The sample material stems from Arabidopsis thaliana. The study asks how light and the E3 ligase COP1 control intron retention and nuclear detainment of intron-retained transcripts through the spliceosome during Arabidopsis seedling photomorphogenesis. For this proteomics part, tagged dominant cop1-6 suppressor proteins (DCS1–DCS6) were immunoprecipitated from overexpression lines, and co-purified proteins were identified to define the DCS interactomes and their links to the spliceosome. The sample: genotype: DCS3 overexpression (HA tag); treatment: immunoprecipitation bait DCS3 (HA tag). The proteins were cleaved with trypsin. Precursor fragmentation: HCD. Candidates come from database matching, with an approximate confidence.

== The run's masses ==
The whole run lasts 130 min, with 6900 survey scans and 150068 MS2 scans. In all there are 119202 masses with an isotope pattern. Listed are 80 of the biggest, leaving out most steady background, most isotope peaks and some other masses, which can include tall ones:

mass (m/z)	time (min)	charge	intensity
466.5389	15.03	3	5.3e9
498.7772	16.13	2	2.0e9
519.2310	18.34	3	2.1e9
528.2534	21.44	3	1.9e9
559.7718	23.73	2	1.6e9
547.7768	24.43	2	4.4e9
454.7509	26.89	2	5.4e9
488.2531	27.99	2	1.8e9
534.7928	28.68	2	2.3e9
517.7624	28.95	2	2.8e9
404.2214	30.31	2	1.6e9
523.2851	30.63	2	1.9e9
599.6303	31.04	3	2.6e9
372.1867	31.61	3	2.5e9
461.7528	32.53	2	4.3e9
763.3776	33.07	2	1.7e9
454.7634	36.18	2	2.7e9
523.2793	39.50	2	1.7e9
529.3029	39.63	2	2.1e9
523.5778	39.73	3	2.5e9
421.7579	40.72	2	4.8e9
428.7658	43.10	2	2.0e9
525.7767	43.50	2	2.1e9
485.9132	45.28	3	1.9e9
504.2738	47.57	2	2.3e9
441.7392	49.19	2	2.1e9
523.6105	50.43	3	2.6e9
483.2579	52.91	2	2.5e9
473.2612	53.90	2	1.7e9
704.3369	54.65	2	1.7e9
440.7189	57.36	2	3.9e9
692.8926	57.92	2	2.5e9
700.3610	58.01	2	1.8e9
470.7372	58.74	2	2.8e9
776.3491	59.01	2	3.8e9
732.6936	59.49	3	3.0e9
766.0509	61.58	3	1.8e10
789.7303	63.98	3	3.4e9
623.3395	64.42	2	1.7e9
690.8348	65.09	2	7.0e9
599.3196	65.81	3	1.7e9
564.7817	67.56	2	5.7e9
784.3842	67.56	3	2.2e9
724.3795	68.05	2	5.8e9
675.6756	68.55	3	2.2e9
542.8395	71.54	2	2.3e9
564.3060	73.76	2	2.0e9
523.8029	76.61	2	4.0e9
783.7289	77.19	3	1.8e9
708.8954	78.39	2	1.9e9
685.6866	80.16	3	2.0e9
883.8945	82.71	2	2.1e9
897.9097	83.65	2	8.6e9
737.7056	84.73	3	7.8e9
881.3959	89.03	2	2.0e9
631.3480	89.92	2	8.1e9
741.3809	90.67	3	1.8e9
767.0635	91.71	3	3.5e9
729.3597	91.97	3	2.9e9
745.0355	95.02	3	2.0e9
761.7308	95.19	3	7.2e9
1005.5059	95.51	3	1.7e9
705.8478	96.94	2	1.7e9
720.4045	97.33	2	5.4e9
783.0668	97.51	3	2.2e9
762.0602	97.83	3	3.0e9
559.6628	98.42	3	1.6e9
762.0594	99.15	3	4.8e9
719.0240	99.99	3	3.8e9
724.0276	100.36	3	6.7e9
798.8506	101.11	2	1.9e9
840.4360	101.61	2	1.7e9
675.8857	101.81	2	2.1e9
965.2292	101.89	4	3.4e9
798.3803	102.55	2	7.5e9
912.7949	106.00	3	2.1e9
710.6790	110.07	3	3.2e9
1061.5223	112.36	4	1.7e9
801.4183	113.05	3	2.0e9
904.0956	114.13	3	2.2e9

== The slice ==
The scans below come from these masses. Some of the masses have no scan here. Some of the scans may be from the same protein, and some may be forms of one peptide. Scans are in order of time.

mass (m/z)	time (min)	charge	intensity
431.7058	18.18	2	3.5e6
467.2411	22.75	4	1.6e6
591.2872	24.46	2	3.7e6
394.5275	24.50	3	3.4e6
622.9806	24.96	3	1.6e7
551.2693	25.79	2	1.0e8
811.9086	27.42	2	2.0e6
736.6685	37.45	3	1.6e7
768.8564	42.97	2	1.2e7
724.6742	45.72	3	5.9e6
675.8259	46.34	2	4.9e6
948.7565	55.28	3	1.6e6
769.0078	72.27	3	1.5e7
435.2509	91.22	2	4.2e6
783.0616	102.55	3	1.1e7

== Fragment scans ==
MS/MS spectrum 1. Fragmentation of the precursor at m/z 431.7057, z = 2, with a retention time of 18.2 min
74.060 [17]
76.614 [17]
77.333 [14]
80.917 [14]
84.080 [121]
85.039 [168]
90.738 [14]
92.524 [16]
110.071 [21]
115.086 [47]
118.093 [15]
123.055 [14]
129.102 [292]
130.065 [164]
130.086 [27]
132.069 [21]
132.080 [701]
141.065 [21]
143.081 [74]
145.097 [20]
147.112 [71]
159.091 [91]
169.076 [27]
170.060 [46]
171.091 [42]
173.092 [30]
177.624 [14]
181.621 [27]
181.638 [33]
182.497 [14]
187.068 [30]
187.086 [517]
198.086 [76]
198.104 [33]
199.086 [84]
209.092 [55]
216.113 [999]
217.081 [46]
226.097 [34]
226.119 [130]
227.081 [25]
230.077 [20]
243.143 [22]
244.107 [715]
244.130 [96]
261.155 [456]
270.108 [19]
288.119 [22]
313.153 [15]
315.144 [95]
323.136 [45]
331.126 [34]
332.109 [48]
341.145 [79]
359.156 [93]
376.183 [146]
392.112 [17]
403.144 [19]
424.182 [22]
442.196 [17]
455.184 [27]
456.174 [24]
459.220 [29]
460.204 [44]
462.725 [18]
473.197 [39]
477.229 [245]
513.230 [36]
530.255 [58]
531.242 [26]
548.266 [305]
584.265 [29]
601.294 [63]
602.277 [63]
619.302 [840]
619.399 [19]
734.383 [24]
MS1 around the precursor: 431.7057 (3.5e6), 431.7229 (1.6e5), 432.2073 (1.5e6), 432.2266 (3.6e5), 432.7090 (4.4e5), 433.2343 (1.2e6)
Leading candidate: GWAATDNK, very strong, 99%
Protein: YTH domain-containing protein ECT2 (ECT2, Q9LJE5)
Ion assignments:
147.112,y1
261.155,y2
376.183,y3
477.229,y4
548.266,y5
619.302,y6
244.107,b2
315.144,b3
129.102,y1-18
130.086,y1-17
243.143,y2-18
244.130,y2-17
359.156,y3-17
459.220,y4-18
460.204,y4-17
530.255,y5-18
531.242,y5-17
601.294,y6-18
602.277,y6-17
226.097,b2-18
216.113,a2
115.086,int(AA-28)
143.081,int(AA)
145.097,int(AT-28)
173.092,int(AT)
217.081,int(TD)
230.077,int(DN)
270.108,int(ATD-18)
288.119,int(ATD)
331.126,int(TDN)
74.060,T immonium
84.080,K-17 immonium
159.091,W immonium

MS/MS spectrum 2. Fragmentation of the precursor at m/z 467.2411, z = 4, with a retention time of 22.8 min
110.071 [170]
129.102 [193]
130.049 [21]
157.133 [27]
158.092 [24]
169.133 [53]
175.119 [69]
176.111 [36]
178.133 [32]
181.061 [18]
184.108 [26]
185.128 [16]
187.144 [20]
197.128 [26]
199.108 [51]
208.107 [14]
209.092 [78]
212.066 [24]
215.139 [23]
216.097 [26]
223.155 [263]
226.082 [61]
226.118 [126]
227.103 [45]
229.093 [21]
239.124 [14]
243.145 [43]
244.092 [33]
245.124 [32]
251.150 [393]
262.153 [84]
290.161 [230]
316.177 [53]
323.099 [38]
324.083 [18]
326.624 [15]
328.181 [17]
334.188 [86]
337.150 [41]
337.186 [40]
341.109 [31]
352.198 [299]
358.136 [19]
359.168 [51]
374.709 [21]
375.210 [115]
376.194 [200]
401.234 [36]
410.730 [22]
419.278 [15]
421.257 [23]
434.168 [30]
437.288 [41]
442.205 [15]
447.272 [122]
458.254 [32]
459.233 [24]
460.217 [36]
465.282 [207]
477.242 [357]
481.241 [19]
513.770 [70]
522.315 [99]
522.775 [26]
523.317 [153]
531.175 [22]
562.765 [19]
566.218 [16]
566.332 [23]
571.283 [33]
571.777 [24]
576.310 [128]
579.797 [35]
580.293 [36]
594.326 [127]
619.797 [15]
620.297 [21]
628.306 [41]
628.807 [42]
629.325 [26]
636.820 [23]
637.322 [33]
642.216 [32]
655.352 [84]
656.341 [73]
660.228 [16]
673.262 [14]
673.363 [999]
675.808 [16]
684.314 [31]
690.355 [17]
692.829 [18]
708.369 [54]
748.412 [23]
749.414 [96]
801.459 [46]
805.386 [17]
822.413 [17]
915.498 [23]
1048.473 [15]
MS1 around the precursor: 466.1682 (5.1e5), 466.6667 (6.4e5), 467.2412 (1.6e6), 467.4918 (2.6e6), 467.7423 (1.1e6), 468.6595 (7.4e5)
Leading candidate: HITLENNENKPVTNSR, very strong, 99%
Protein: YTH domain-containing protein ECT2 (ECT2, Q9LJE5) (or a close relative)
Ion assignments:
175.119,y1
262.153,y2
376.194,y3
477.242,y4
239.124,y4^2
576.310,y5
673.363,y6
337.186,y6^2
801.459,y7
401.234,y7^2
915.498,y8
458.254,y8^2
522.775,y9^2
579.797,y10^2
636.820,y11^2
251.150,b2
352.198,b3
465.282,b4
594.326,b5
708.369,b6
822.413,b7
158.092,y1-17
245.124,y2-17
359.168,y3-17
459.233,y4-18
460.217,y4-17
655.352,y6-18
656.341,y6-17
328.181,y6-18^2
513.770,y9-18^2
571.283,y10-17^2
628.306,y11-17^2
692.829,y12-17^2
334.188,b3-18
447.272,b4-18
690.355,b6-18
805.386,b7-17
1048.473,b9-17
223.155,a2
437.288,a4
566.332,a5
169.133,int(PV-28)
187.144,int(IT-28)
197.128,int(PV)
215.139,int(IT)
216.097,int(TN)
226.082,int(EN-18)
229.093,int(NN)
243.145,int(NK)
244.092,int(EN)
358.136,int(ENN)
110.071,H immonium
580.293,y10^2 isotope
628.807,y11-17^2 isotope
637.322,y11^2 isotope

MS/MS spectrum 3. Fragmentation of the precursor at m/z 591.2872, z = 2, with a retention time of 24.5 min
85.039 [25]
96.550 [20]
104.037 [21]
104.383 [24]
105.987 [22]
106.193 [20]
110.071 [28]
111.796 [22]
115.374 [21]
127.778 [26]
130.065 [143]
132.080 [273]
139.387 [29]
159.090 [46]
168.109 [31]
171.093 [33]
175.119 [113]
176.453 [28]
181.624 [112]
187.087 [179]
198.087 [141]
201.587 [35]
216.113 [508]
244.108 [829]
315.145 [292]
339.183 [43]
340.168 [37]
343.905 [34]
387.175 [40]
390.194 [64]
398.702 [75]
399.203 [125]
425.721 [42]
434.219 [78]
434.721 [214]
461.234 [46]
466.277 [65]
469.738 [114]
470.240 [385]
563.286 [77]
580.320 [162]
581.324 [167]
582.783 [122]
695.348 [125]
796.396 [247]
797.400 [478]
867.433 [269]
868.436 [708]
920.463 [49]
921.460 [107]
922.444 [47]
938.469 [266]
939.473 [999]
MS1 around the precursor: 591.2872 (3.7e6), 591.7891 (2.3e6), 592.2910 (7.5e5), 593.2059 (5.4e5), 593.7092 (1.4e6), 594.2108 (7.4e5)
Relative to scan 1, the neutral mass is about 319.16 Da heavier. Recurring here: scan 1's b2 and b3. Moved by the same mass: that scan's y1 to 466.277 (y3 here), y2 to 580.320 (y4 here), y3 to 695.348 (y5 here), y4 to 796.396 (y6 here), y5 to 867.433 (y7 here).
Leading candidate: GWAATDNKYR, very strong, 99%
Protein: YTH domain-containing protein ECT2 (ECT2, Q9LJE5)
Ion assignments:
175.119,y1
466.277,y3
580.320,y4
695.348,y5
796.396,y6
398.702,y6^2
867.433,y7
434.219,y7^2
938.469,y8
469.738,y8^2
244.108,b2
315.145,b3
920.463,y8-18
216.113,a2
159.090,W immonium

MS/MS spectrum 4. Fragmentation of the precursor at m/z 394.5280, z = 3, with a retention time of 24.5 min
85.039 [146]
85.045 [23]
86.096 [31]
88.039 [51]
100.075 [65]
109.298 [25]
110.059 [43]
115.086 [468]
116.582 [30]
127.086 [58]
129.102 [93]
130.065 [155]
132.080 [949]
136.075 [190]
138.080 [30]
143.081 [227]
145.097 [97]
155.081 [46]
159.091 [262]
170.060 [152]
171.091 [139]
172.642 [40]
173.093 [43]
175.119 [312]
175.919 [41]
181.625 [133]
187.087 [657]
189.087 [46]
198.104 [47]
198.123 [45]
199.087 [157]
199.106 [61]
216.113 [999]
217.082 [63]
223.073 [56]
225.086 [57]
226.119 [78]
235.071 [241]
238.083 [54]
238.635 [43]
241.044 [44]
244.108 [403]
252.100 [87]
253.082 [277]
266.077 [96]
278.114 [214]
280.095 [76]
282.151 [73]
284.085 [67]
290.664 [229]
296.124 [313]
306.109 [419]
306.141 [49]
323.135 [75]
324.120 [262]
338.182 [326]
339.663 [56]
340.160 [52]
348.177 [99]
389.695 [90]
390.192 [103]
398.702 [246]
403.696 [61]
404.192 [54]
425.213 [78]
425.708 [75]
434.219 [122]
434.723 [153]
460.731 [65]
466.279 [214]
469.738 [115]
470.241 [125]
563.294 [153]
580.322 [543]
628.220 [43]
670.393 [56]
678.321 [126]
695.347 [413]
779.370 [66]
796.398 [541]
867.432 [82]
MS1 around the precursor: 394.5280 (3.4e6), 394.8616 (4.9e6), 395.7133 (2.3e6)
Same neutral mass as scan 3, at another charge and at about the same time. Shared peaks include scan 3's y3, y4, y5, y6, y6^2, y7, y7^2 and y8^2.
Leading candidate: GWAATDNKYR, very strong, 99%
Protein: YTH domain-containing protein ECT2 (ECT2, Q9LJE5)
Ion assignments:
175.119,y1
338.182,y2
466.279,y3
580.322,y4
290.664,y4^2
695.347,y5
348.177,y5^2
796.398,y6
398.702,y6^2
867.432,y7
434.219,y7^2
469.738,y8^2
244.108,b2
563.294,y4-17
282.151,y4-17^2
678.321,y5-17
339.663,y5-17^2
779.370,y6-17
389.695,y6-18^2
390.192,y6-17^2
425.213,y7-18^2
425.708,y7-17^2
460.731,y8-18^2
216.113,a2
115.086,int(AA-28)
143.081,int(AA)
145.097,int(AT-28)
155.081,int(AT-18)
173.093,int(AT)
189.087,int(TD-28)
217.082,int(TD)
88.039,D immonium
136.075,Y immonium
159.091,W immonium
470.241,y8^2 isotope

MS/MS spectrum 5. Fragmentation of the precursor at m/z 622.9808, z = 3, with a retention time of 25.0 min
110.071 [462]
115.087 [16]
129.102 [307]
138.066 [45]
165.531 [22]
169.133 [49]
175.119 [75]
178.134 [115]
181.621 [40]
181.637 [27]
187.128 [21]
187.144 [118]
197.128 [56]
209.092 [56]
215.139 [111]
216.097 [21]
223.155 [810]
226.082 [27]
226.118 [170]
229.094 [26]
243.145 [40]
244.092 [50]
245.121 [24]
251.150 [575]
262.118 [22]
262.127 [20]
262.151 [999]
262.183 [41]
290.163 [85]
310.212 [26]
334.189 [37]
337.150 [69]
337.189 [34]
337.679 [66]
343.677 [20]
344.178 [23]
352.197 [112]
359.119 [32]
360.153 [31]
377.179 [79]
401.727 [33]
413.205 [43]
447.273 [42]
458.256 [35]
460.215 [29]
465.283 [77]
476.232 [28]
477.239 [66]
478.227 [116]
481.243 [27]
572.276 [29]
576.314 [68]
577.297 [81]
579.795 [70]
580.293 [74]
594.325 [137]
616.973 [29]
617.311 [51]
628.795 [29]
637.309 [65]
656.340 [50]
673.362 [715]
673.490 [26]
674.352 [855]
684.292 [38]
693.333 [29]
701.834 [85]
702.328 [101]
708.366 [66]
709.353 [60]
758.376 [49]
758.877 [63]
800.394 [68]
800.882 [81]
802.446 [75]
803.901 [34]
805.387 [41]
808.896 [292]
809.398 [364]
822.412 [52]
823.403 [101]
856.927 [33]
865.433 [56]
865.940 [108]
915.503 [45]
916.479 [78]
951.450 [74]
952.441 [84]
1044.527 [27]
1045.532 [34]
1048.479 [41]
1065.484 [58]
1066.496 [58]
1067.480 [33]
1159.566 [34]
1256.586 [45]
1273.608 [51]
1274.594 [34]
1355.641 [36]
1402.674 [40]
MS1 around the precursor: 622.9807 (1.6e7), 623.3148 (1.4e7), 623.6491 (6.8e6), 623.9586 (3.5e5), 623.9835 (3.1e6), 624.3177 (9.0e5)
Relative to scan 2, the neutral mass is about 0.99 Da heavier. Recurring here: that scan's b2, b3, b4, b5, b6, b7, y1 and y2. Moved by the same mass, divided by the ion's charge: scan 2's y3 to 377.179, y4 to 478.227, y5 to 577.297, y6 to 674.352, y6^2 to 337.679.
Leading candidate: HITLENNENKPVTN[+0.9840]SR, very strong, 99%
Protein: YTH domain-containing protein ECT2 (ECT2, Q9LJE5) (or a close relative)
Ion assignments:
175.119,y1
262.151,y2
377.179,y3
478.227,y4
577.297,y5
674.352,y6
337.679,y6^2
802.446,y7
401.727,y7^2
916.479,y8
1045.532,y9
1159.566,y10
580.293,y10^2
1273.608,y11
637.309,y11^2
1402.674,y12
701.834,y12^2
758.376,y13^2
808.896,y14^2
865.433,y15^2
251.150,b2
352.197,b3
465.283,b4
594.325,b5
708.366,b6
822.412,b7
951.450,b8
476.232,b8^2
1065.484,b9
245.121,y2-17
360.153,y3-17
460.215,y4-18
656.340,y6-18
1256.586,y11-17
628.795,y11-17^2
800.394,y14-17^2
856.927,y15-17^2
334.189,b3-18
447.273,b4-18
576.314,b5-18
805.387,b7-17
1048.479,b9-17
223.155,a2
616.973,prec-18^3
617.311,prec-17^3
169.133,int(PV-28)
187.144,int(IT-28)
197.128,int(PV)
215.139,int(IT)
216.097,int(EN-28)
226.082,int(EN-18)
229.094,int(NN)
243.145,int(NK)
244.092,int(EN)
413.205,int(PVTN[+0.9840])
110.071,H immonium
758.877,y13^2 isotope
809.398,y14^2 isotope
865.940,y15^2 isotope
1066.496,b9 isotope

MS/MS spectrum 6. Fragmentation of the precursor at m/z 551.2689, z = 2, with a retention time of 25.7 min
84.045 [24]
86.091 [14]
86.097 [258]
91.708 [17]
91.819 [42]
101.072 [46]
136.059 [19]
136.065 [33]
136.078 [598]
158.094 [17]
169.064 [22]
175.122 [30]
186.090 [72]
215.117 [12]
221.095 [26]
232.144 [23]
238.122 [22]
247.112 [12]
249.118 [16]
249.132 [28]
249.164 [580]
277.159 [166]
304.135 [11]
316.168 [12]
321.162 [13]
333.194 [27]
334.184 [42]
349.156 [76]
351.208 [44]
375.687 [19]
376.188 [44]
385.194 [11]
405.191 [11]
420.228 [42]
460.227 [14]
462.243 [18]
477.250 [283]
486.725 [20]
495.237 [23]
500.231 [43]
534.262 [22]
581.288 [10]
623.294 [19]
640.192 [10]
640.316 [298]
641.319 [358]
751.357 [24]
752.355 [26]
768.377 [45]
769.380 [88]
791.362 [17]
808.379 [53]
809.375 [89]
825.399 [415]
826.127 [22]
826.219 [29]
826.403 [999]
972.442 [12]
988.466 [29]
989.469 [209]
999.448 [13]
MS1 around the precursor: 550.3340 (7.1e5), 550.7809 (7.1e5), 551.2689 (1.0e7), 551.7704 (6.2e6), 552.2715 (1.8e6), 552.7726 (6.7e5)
Leading candidate: LYGQYGSTGR, very strong, 99%
Protein: YTH domain-containing protein ECT2 (ECT2, Q9LJE5)
Ion assignments:
175.122,y1
232.144,y2
333.194,y3
420.228,y4
477.250,y5
640.316,y6
768.377,y7
825.399,y8
988.466,y9
277.159,b2
334.184,b3
462.243,b4
158.094,y1-17
215.117,y2-17
460.227,y5-17
623.294,y6-17
375.687,y7-18^2
808.379,y8-17
316.168,b3-18
751.357,b7-18
249.164,a2
186.090,int(GQ)
221.095,int(YG)
349.156,int(YGQ)
84.045,Q-17 immonium
86.097,L/I immonium
101.072,Q immonium
136.078,Y immonium

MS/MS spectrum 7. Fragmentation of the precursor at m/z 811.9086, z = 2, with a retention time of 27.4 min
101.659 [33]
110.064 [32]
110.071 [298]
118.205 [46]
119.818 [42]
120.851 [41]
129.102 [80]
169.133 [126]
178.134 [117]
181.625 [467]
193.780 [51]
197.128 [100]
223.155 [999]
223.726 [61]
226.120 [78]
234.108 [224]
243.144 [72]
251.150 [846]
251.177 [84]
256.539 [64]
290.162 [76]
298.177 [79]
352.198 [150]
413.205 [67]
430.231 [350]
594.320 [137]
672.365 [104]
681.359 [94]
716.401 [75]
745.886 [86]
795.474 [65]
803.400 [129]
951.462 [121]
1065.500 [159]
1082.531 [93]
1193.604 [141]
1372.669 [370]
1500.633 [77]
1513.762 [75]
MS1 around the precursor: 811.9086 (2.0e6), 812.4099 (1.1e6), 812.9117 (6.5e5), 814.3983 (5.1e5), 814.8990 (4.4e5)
Relative to scan 2, this peptide measures about 243.13 Da lighter. Shared peaks include scan 2's b2, b3 and b5. Shifted by that mass: scan 2's y4 to 234.108 (y2 here), y6 to 430.231 (y4 here), y8 to 672.365 (y6 here).
Leading candidate: HITLENNENKPVTN, very strong, 99%
Protein: YTH domain-containing protein ECT2 (ECT2, Q9LJE5) (or a close relative)
Ion assignments:
234.108,y2
430.231,y4
672.365,y6
1372.669,y12
251.150,b2
352.198,b3
594.320,b5
951.462,b8
1065.500,b9
1193.604,b10
745.886,b13^2
413.205,y4-17
223.155,a2
803.400,prec-17^2
169.133,int(PV-28)
197.128,int(PV)
243.144,int(NK)
298.177,int(PVT)
110.071,H immonium

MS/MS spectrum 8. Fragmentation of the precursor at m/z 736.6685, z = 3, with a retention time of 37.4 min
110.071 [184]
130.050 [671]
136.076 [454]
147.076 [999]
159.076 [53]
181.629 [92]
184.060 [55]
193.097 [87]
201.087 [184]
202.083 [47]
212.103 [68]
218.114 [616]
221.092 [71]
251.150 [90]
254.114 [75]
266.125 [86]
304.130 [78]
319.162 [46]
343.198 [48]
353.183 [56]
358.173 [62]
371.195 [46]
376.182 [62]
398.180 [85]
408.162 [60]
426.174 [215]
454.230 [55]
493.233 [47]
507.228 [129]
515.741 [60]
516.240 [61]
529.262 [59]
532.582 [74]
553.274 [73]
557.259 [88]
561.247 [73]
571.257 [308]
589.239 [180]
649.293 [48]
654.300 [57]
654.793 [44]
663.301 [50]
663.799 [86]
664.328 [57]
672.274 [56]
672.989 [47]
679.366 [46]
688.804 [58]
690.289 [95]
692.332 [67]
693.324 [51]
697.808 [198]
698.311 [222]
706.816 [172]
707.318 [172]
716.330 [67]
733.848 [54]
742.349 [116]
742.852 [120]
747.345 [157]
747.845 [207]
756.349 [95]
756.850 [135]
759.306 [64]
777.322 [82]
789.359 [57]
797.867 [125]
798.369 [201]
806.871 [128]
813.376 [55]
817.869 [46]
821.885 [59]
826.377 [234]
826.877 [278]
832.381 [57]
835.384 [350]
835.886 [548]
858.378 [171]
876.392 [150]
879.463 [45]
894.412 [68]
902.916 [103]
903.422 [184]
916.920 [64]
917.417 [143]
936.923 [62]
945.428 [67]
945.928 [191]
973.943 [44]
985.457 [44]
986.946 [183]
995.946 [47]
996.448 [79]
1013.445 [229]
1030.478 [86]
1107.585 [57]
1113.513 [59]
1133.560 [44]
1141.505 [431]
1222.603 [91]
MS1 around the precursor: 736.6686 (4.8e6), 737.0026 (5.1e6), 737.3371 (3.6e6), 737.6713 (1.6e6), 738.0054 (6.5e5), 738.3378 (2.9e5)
Leading candidate: SNSHYTSVHQPSSVTGYGTAQ, very strong, 99%
Protein: YTH domain-containing protein ECT2 (ECT2, Q9LJE5)
Ion assignments:
147.076,y1
218.114,y2
319.162,y3
376.182,y4
202.083,b2
426.174,b4
589.239,b5
690.289,b6
777.322,b7
876.392,b8
1013.445,b9
507.228,b9^2
1141.505,b10
571.257,b10^2
663.301,b12^2
706.816,b13^2
756.349,b14^2
806.871,b15^2
835.384,b16^2
916.920,b17^2
945.428,b18^2
995.946,b19^2
130.050,y1-17
201.087,y2-17
358.173,y4-18
408.162,b4-18
672.274,b6-18
759.306,b7-18
858.378,b8-18
654.300,b12-18^2
654.793,b12-17^2
697.808,b13-18^2
698.311,b13-17^2
747.345,b14-18^2
747.845,b14-17^2
797.867,b15-18^2
798.369,b15-17^2
826.377,b16-18^2
826.877,b16-17^2
936.923,b18-17^2
986.946,b19-18^2
398.180,a4
561.247,a5
985.457,a9
1113.513,a10
159.076,int(TG)
193.097,int(GY-28)
221.092,int(GY)
266.125,int(HQ)
371.195,int(PSSV)
529.262,int(PSSVTG)
110.071,H immonium
136.076,Y immonium
707.318,b13^2 isotope
756.850,b14^2 isotope
835.886,b16^2 isotope
996.448,b19^2 isotope

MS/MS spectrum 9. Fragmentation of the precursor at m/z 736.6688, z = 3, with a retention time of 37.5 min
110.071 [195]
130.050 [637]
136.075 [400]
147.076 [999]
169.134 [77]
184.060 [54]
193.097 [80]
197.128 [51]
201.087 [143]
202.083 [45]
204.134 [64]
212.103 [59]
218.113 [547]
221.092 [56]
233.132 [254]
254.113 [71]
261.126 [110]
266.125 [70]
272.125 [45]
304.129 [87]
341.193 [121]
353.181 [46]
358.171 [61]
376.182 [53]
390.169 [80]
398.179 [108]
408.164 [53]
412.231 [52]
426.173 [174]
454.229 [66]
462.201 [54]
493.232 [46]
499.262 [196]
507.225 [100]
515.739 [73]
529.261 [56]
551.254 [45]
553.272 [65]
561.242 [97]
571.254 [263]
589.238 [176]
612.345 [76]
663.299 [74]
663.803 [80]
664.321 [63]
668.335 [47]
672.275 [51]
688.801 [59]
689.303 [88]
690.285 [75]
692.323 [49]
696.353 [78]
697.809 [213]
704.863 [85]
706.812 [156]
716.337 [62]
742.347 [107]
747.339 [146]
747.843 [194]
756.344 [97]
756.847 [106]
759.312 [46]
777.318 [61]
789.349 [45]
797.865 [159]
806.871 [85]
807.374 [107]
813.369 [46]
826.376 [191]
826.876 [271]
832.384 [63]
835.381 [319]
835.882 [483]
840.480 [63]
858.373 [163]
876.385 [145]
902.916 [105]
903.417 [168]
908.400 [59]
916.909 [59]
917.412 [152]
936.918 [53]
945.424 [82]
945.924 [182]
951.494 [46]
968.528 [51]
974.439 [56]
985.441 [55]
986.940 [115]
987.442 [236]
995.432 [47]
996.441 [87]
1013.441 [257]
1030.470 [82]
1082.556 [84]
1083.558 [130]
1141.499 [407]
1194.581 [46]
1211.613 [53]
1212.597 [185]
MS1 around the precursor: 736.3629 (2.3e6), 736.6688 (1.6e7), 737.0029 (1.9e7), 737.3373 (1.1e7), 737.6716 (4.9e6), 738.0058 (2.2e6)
The same precursor as scan 8 and at about the same time. The peaks in common include that scan's b14^2, b15^2, b16^2, b17^2, b18^2, y1, y2 and y4.
Leading candidate: SNSHYTSVHQPSSVTGYGTAQ, very strong, 99%
Protein: YTH domain-containing protein ECT2 (ECT2, Q9LJE5)
Ion assignments:
147.076,y1
218.113,y2
376.182,y4
202.083,b2
426.173,b4
589.238,b5
690.285,b6
777.318,b7
876.385,b8
1013.441,b9
507.225,b9^2
1141.499,b10
571.254,b10^2
663.299,b12^2
706.812,b13^2
756.344,b14^2
806.871,b15^2
835.381,b16^2
916.909,b17^2
945.424,b18^2
130.050,y1-17
201.087,y2-17
358.171,y4-18
408.164,b4-18
672.275,b6-18
759.312,b7-18
858.373,b8-18
995.432,b9-18
697.809,b13-18^2
747.339,b14-18^2
797.865,b15-18^2
826.376,b16-18^2
826.876,b16-17^2
908.400,b17-17^2
936.918,b18-17^2
986.940,b19-18^2
987.442,b19-17^2
398.179,a4
561.242,a5
193.097,int(GY-28)
221.092,int(GY)
254.113,int(PSS-18)
266.125,int(HQ)
272.125,int(PSS)
529.261,int(PSSVTG)
110.071,H immonium
136.075,Y immonium
663.803,b12^2 isotope
747.843,b14-18^2 isotope
756.847,b14^2 isotope
807.374,b15^2 isotope
835.882,b16^2 isotope
945.924,b18^2 isotope

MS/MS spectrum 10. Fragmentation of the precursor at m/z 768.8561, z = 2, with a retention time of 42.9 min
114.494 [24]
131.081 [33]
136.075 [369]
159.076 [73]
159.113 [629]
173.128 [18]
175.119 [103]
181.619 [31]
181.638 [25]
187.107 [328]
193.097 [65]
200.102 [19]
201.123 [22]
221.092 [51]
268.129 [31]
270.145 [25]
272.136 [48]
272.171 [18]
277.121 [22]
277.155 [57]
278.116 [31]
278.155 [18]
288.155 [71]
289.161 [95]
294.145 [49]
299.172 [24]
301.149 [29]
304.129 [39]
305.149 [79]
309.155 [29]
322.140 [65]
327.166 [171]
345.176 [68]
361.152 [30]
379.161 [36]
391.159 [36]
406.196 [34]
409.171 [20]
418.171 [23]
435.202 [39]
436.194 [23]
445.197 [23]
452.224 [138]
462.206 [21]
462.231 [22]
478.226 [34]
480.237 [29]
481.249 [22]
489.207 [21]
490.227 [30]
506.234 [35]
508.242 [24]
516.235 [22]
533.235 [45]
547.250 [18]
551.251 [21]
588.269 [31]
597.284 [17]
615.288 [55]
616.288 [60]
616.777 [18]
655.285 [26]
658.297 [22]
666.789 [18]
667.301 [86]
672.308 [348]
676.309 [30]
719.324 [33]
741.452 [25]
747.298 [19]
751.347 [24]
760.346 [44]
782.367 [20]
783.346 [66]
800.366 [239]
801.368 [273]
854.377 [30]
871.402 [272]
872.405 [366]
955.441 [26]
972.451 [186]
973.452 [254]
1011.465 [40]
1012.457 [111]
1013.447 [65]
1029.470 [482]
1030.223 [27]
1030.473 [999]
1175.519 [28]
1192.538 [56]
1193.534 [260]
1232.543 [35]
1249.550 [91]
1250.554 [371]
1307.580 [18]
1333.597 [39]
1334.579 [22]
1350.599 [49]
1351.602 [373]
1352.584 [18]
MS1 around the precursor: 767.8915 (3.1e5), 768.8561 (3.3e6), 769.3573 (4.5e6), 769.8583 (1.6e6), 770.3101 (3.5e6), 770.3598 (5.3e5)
Leading candidate: SVTGYGTAQGYYNR, very strong, 99%
Protein: YTH domain-containing protein ECT2 (ECT2, Q9LJE5)
Ion assignments:
175.119,y1
289.161,y2
452.224,y3
615.288,y4
672.308,y5
800.366,y6
871.402,y7
972.451,y8
1029.470,y9
1192.538,y10
1249.550,y11
1350.599,y12
187.107,b2
288.155,b3
345.176,b4
508.242,b5
272.136,y2-17
435.202,y3-17
655.285,y5-17
783.346,y6-17
854.377,y7-17
1011.465,y9-18
506.234,y9-18^2
1175.519,y10-17
270.145,b3-18
327.166,b4-18
490.227,b5-18
547.250,b6-18
159.113,a2
760.346,prec-17^2
131.081,int(TG-28)
159.076,int(TG)
173.128,int(VT-28)
193.097,int(GY-28)
200.102,int(AQ)
201.123,int(VT)
221.092,int(GY)
301.149,int(TAQ)
304.129,int(TGY-18)
322.140,int(TGY)
379.161,int(TGYG)
136.075,Y immonium

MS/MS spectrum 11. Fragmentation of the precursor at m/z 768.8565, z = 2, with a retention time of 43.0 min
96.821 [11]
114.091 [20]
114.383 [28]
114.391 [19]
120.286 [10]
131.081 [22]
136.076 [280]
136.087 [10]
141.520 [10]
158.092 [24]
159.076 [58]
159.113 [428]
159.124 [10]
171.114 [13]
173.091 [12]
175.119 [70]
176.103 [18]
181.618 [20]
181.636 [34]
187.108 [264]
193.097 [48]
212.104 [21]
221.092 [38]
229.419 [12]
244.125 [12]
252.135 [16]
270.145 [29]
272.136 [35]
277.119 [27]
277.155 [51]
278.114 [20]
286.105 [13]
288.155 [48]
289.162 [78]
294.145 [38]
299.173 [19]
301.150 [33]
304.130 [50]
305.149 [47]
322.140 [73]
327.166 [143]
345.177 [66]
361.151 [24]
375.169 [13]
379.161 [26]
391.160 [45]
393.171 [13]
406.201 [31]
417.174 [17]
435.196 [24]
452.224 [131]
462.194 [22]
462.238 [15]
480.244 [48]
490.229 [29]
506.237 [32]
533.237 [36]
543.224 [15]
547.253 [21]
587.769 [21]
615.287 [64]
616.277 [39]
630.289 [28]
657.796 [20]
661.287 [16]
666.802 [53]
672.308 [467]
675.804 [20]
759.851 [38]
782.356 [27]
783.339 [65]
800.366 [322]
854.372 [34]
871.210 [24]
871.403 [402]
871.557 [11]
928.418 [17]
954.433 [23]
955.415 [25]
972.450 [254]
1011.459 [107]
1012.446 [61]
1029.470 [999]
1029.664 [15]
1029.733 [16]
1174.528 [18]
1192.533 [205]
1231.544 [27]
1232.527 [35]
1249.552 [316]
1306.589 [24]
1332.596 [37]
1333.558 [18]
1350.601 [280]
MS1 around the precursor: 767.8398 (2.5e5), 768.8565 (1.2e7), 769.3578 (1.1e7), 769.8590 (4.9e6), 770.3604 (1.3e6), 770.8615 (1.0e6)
The same precursor as scan 10 and at about the same time. Shared peaks include scan 10's y5, y6, y7, y8, y9, y10, y11 and y12.
Leading candidate: SVTGYGTAQGYYNR, very strong, 99%
Protein: YTH domain-containing protein ECT2 (ECT2, Q9LJE5)
Ion assignments:
175.119,y1
289.162,y2
452.224,y3
615.287,y4
672.308,y5
800.366,y6
871.403,y7
972.450,y8
1029.470,y9
1192.533,y10
1249.552,y11
1350.601,y12
675.804,y12^2
187.108,b2
288.155,b3
345.177,b4
158.092,y1-17
272.136,y2-17
435.196,y3-17
783.339,y6-17
854.372,y7-17
954.433,y8-18
955.415,y8-17
1011.459,y9-18
1012.446,y9-17
506.237,y9-18^2
1174.528,y10-18
587.769,y10-18^2
1232.527,y11-17
616.277,y11-18^2
1332.596,y12-18
666.802,y12-18^2
270.145,b3-18
327.166,b4-18
490.229,b5-18
547.253,b6-18
159.113,a2
759.851,prec-18^2
131.081,int(TG-28)
159.076,int(TG)
173.091,int(TA)
193.097,int(GY-28)
221.092,int(GY)
278.114,int(YN)
301.150,int(TAQ)
304.130,int(TGY-18)
322.140,int(TGY)
379.161,int(TGYG)
136.076,Y immonium

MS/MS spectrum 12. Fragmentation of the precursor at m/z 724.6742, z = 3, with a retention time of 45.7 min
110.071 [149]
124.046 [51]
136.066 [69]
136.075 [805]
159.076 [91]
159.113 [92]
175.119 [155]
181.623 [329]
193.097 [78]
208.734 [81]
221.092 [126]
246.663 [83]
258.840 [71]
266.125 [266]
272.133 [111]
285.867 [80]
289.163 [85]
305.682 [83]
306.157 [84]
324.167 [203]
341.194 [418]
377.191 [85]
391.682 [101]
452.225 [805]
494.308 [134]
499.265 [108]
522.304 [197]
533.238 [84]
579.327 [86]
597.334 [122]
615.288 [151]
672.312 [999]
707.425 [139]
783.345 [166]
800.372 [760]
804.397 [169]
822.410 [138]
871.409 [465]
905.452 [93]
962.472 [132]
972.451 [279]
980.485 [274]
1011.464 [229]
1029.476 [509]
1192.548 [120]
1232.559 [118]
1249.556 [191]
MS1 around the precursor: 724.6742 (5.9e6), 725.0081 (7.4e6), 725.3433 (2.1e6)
Against scan 11, this peptide measures about 635.30 Da heavier. Shared peaks include scan 11's y4, y5, y6, y7, y8, y9, y10 and y11. Moved by the same mass: that scan's b2 to 822.410 (b8 here), b4 to 980.485 (b10 here).
Leading candidate: SVHQPSSVTGYGTAQGYYNR, very strong, 99%
Protein: YTH domain-containing protein ECT2 (ECT2, Q9LJE5)
Ion assignments:
175.119,y1
289.163,y2
615.288,y4
672.312,y5
800.372,y6
871.409,y7
972.451,y8
1029.476,y9
1192.548,y10
1249.556,y11
324.167,b3
452.225,b4
822.410,b8
980.485,b10
272.133,y2-17
783.345,y6-17
1011.464,y9-18
306.157,b3-18
804.397,b8-18
905.452,b9-18
962.472,b10-18
159.113,a2
159.076,int(TG)
193.097,int(GY-28)
221.092,int(GY)
266.125,int(HQ)
110.071,H immonium
136.075,Y immonium

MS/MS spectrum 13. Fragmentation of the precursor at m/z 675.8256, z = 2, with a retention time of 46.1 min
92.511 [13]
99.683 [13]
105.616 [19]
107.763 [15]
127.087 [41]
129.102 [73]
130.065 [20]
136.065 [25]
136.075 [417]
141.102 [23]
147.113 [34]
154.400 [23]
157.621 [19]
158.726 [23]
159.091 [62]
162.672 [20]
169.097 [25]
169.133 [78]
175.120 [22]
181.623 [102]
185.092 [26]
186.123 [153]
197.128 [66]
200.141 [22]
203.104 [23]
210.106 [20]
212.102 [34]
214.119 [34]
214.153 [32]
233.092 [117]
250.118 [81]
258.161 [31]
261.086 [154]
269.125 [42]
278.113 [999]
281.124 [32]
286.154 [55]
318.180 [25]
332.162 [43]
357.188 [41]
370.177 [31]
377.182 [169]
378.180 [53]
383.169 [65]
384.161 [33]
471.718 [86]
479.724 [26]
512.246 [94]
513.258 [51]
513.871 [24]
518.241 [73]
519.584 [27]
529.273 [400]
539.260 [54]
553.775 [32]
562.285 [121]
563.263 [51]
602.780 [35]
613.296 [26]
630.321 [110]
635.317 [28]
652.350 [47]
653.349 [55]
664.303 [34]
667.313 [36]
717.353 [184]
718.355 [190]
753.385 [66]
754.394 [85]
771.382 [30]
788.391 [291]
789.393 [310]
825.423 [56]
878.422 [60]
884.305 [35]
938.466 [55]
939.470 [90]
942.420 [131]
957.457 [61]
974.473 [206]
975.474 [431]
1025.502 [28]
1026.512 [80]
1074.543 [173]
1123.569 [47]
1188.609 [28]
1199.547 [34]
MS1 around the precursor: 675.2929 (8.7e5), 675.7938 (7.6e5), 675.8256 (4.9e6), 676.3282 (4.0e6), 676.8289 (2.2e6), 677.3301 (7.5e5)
Leading candidate: YNVWASTPNGNK, very strong, 99%
Protein: YTH domain-containing protein ECT2 (ECT2, Q9LJE5) (or a close relative)
Ion assignments:
147.113,y1
318.180,y3
529.273,y5
630.321,y6
717.353,y7
788.391,y8
974.473,y9
278.113,b2
377.182,b3
563.263,b4
129.102,y1-18
512.246,y5-17
613.296,y6-17
261.086,b2-17
250.118,a2
667.313,prec-17^2
186.123,int(NV-28)
212.102,int(PN)
214.119,int(NV)
258.161,int(VW-28)
269.125,int(PNG)
286.154,int(VW)
383.169,int(PNGN)
136.075,Y immonium
159.091,W immonium

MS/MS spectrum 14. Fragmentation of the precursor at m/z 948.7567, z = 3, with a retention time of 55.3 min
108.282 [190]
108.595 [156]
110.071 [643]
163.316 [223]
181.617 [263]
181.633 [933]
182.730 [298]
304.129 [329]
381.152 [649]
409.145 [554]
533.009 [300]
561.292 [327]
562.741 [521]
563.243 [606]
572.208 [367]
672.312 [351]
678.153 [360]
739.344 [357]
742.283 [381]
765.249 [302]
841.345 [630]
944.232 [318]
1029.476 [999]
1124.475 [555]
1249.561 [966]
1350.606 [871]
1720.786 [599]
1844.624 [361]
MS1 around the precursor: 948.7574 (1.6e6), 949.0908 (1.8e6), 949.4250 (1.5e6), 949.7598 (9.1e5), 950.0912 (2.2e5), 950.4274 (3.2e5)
Leading candidate: SN[-17.0265]SHYTSVHQPSSVTGYGTAQGYYNR, very weak, 35% / none of these, moderate, 65%
Protein: YTH domain-containing protein ECT2 (ECT2, Q9LJE5), if the peptide is right
Ion assignments:
672.312,y5
1029.476,y9
1249.561,y11
1350.606,y12
1720.786,y16
409.145,b4
572.208,b5
1124.475,b10
562.741,b10^2
742.283,b7-18
841.345,b8-18
381.152,a4
110.071,H immonium
563.243,b10^2 isotope

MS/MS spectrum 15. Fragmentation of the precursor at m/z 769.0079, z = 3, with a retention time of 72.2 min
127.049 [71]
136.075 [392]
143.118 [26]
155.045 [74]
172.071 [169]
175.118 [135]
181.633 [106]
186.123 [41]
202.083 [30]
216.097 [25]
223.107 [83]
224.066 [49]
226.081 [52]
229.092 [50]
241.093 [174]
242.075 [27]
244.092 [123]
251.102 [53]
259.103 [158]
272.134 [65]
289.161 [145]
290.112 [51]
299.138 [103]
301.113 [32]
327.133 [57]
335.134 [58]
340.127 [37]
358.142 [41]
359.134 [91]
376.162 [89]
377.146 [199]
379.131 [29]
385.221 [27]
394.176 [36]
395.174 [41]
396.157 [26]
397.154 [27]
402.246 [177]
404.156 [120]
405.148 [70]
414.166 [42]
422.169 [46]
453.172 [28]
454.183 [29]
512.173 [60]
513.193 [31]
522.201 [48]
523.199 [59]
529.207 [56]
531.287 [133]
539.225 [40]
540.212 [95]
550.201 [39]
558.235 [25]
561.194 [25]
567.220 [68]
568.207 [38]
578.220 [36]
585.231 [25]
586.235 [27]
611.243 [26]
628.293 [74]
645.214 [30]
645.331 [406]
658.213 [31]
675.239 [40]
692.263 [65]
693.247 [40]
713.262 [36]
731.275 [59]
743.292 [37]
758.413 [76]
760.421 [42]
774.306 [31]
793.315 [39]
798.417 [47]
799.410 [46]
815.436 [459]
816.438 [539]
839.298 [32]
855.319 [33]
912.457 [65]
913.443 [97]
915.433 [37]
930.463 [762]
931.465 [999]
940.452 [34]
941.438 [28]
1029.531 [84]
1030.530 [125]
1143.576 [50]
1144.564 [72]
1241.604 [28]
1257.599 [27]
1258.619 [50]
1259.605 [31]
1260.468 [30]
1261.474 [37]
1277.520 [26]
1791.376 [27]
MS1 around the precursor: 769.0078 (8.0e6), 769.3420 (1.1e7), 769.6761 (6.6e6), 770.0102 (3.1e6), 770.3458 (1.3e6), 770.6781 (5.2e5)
Leading candidate: GNSYYYGNENNVDGLNELNR, very strong, 99%
Protein: YTH domain-containing protein ECT2 (ECT2, Q9LJE5)
Ion assignments:
175.118,y1
289.161,y2
402.246,y3
531.287,y4
645.331,y5
758.413,y6
815.436,y7
930.463,y8
1029.531,y9
1143.576,y10
172.071,b2
259.103,b3
422.169,b4
585.231,b5
272.134,y2-17
385.221,y3-17
798.417,y7-17
912.457,y8-18
913.443,y8-17
155.045,b2-17
241.093,b3-18
242.075,b3-17
404.156,b4-18
567.220,b5-18
568.207,b5-17
731.275,b6-17
202.083,int(NS)
216.097,int(NE-28)
223.107,int(SY-28)
226.081,int(NE-18)
229.092,int(NN)
244.092,int(NE)
251.102,int(SY)
299.138,int(YY-28)
301.113,int(GNE)
327.133,int(YY)
335.134,int(YGN)
396.157,int(SYY-18)
414.166,int(SYY)
136.075,Y immonium

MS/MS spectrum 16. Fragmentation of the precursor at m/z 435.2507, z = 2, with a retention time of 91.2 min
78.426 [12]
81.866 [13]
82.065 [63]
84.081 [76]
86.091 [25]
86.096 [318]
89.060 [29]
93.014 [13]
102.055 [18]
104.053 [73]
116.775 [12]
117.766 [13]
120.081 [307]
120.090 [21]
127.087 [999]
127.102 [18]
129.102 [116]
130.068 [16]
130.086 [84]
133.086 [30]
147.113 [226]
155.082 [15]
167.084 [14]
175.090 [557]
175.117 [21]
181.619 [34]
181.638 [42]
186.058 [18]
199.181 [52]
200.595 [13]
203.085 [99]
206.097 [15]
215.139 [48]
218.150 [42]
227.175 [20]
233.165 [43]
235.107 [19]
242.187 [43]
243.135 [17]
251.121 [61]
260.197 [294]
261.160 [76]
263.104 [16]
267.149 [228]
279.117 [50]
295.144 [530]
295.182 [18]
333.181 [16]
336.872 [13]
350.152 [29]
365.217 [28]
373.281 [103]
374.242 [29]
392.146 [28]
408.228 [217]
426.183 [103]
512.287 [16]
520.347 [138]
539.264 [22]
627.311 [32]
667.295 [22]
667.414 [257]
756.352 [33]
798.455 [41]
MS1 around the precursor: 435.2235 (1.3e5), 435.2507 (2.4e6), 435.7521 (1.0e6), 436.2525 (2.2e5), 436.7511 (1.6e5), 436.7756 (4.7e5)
Leading candidate: AMFFIIK, very strong, 99%
Protein: YTH domain-containing protein ECT2 (ECT2, Q9LJE5)
Ion assignments:
147.113,y1
260.197,y2
373.281,y3
520.347,y4
667.414,y5
798.455,y6
203.085,b2
350.152,b3
129.102,y1-18
130.086,y1-17
242.187,y2-18
175.090,a2
199.181,int(II-28)
227.175,int(II)
233.165,int(FI-28)
251.121,int(MF-28)
261.160,int(FI)
267.149,int(FF-28)
279.117,int(MF)
295.144,int(FF)
374.242,int(FII)
408.228,int(FFI)
426.183,int(MFF)
539.264,int(MFFI)
84.081,K-17 immonium
86.096,L/I immonium
104.053,M immonium
120.081,F immonium

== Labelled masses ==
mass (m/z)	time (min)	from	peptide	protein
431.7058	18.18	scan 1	GWAATDNK	ECT2
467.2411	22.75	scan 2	HITLENNENKPVTNSR	ECT2 (or a close relative)
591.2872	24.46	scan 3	GWAATDNKYR	ECT2
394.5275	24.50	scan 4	GWAATDNKYR	ECT2
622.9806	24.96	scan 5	HITLENNENKPVTN[+0.9840]SR	ECT2 (or a close relative)
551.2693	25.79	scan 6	LYGQYGSTGR	ECT2
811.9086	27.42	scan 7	HITLENNENKPVTN	ECT2 (or a close relative)
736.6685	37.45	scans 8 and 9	SNSHYTSVHQPSSVTGYGTAQ	ECT2
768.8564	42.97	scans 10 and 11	SVTGYGTAQGYYNR	ECT2
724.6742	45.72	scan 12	SVHQPSSVTGYGTAQGYYNR	ECT2
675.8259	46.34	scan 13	YNVWASTPNGNK	ECT2 (or a close relative)
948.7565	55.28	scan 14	SN[-17.0265]SHYTSVHQPSSVTGYGTAQGYYNR (only a guess)	ECT2, if the peptide is right
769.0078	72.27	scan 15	GNSYYYGNENNVDGLNELNR	ECT2
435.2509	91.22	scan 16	AMFFIIK	ECT2
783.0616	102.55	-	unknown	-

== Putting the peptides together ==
- Scans 1, 2, 3, 4, 5, 6, 7, 8, 9, 10, 11, 12, 13, 15 and 16: 11 peptides of YTH domain-containing protein ECT2 (ECT2, Q9LJE5). These scans cover residues 292-317, 323-332, 350-359, 364-383, 442-448, 461-472 and 547-562 of its 667 residues. 3 of the peptides could also come from a close relative. Scan 14 may belong here too.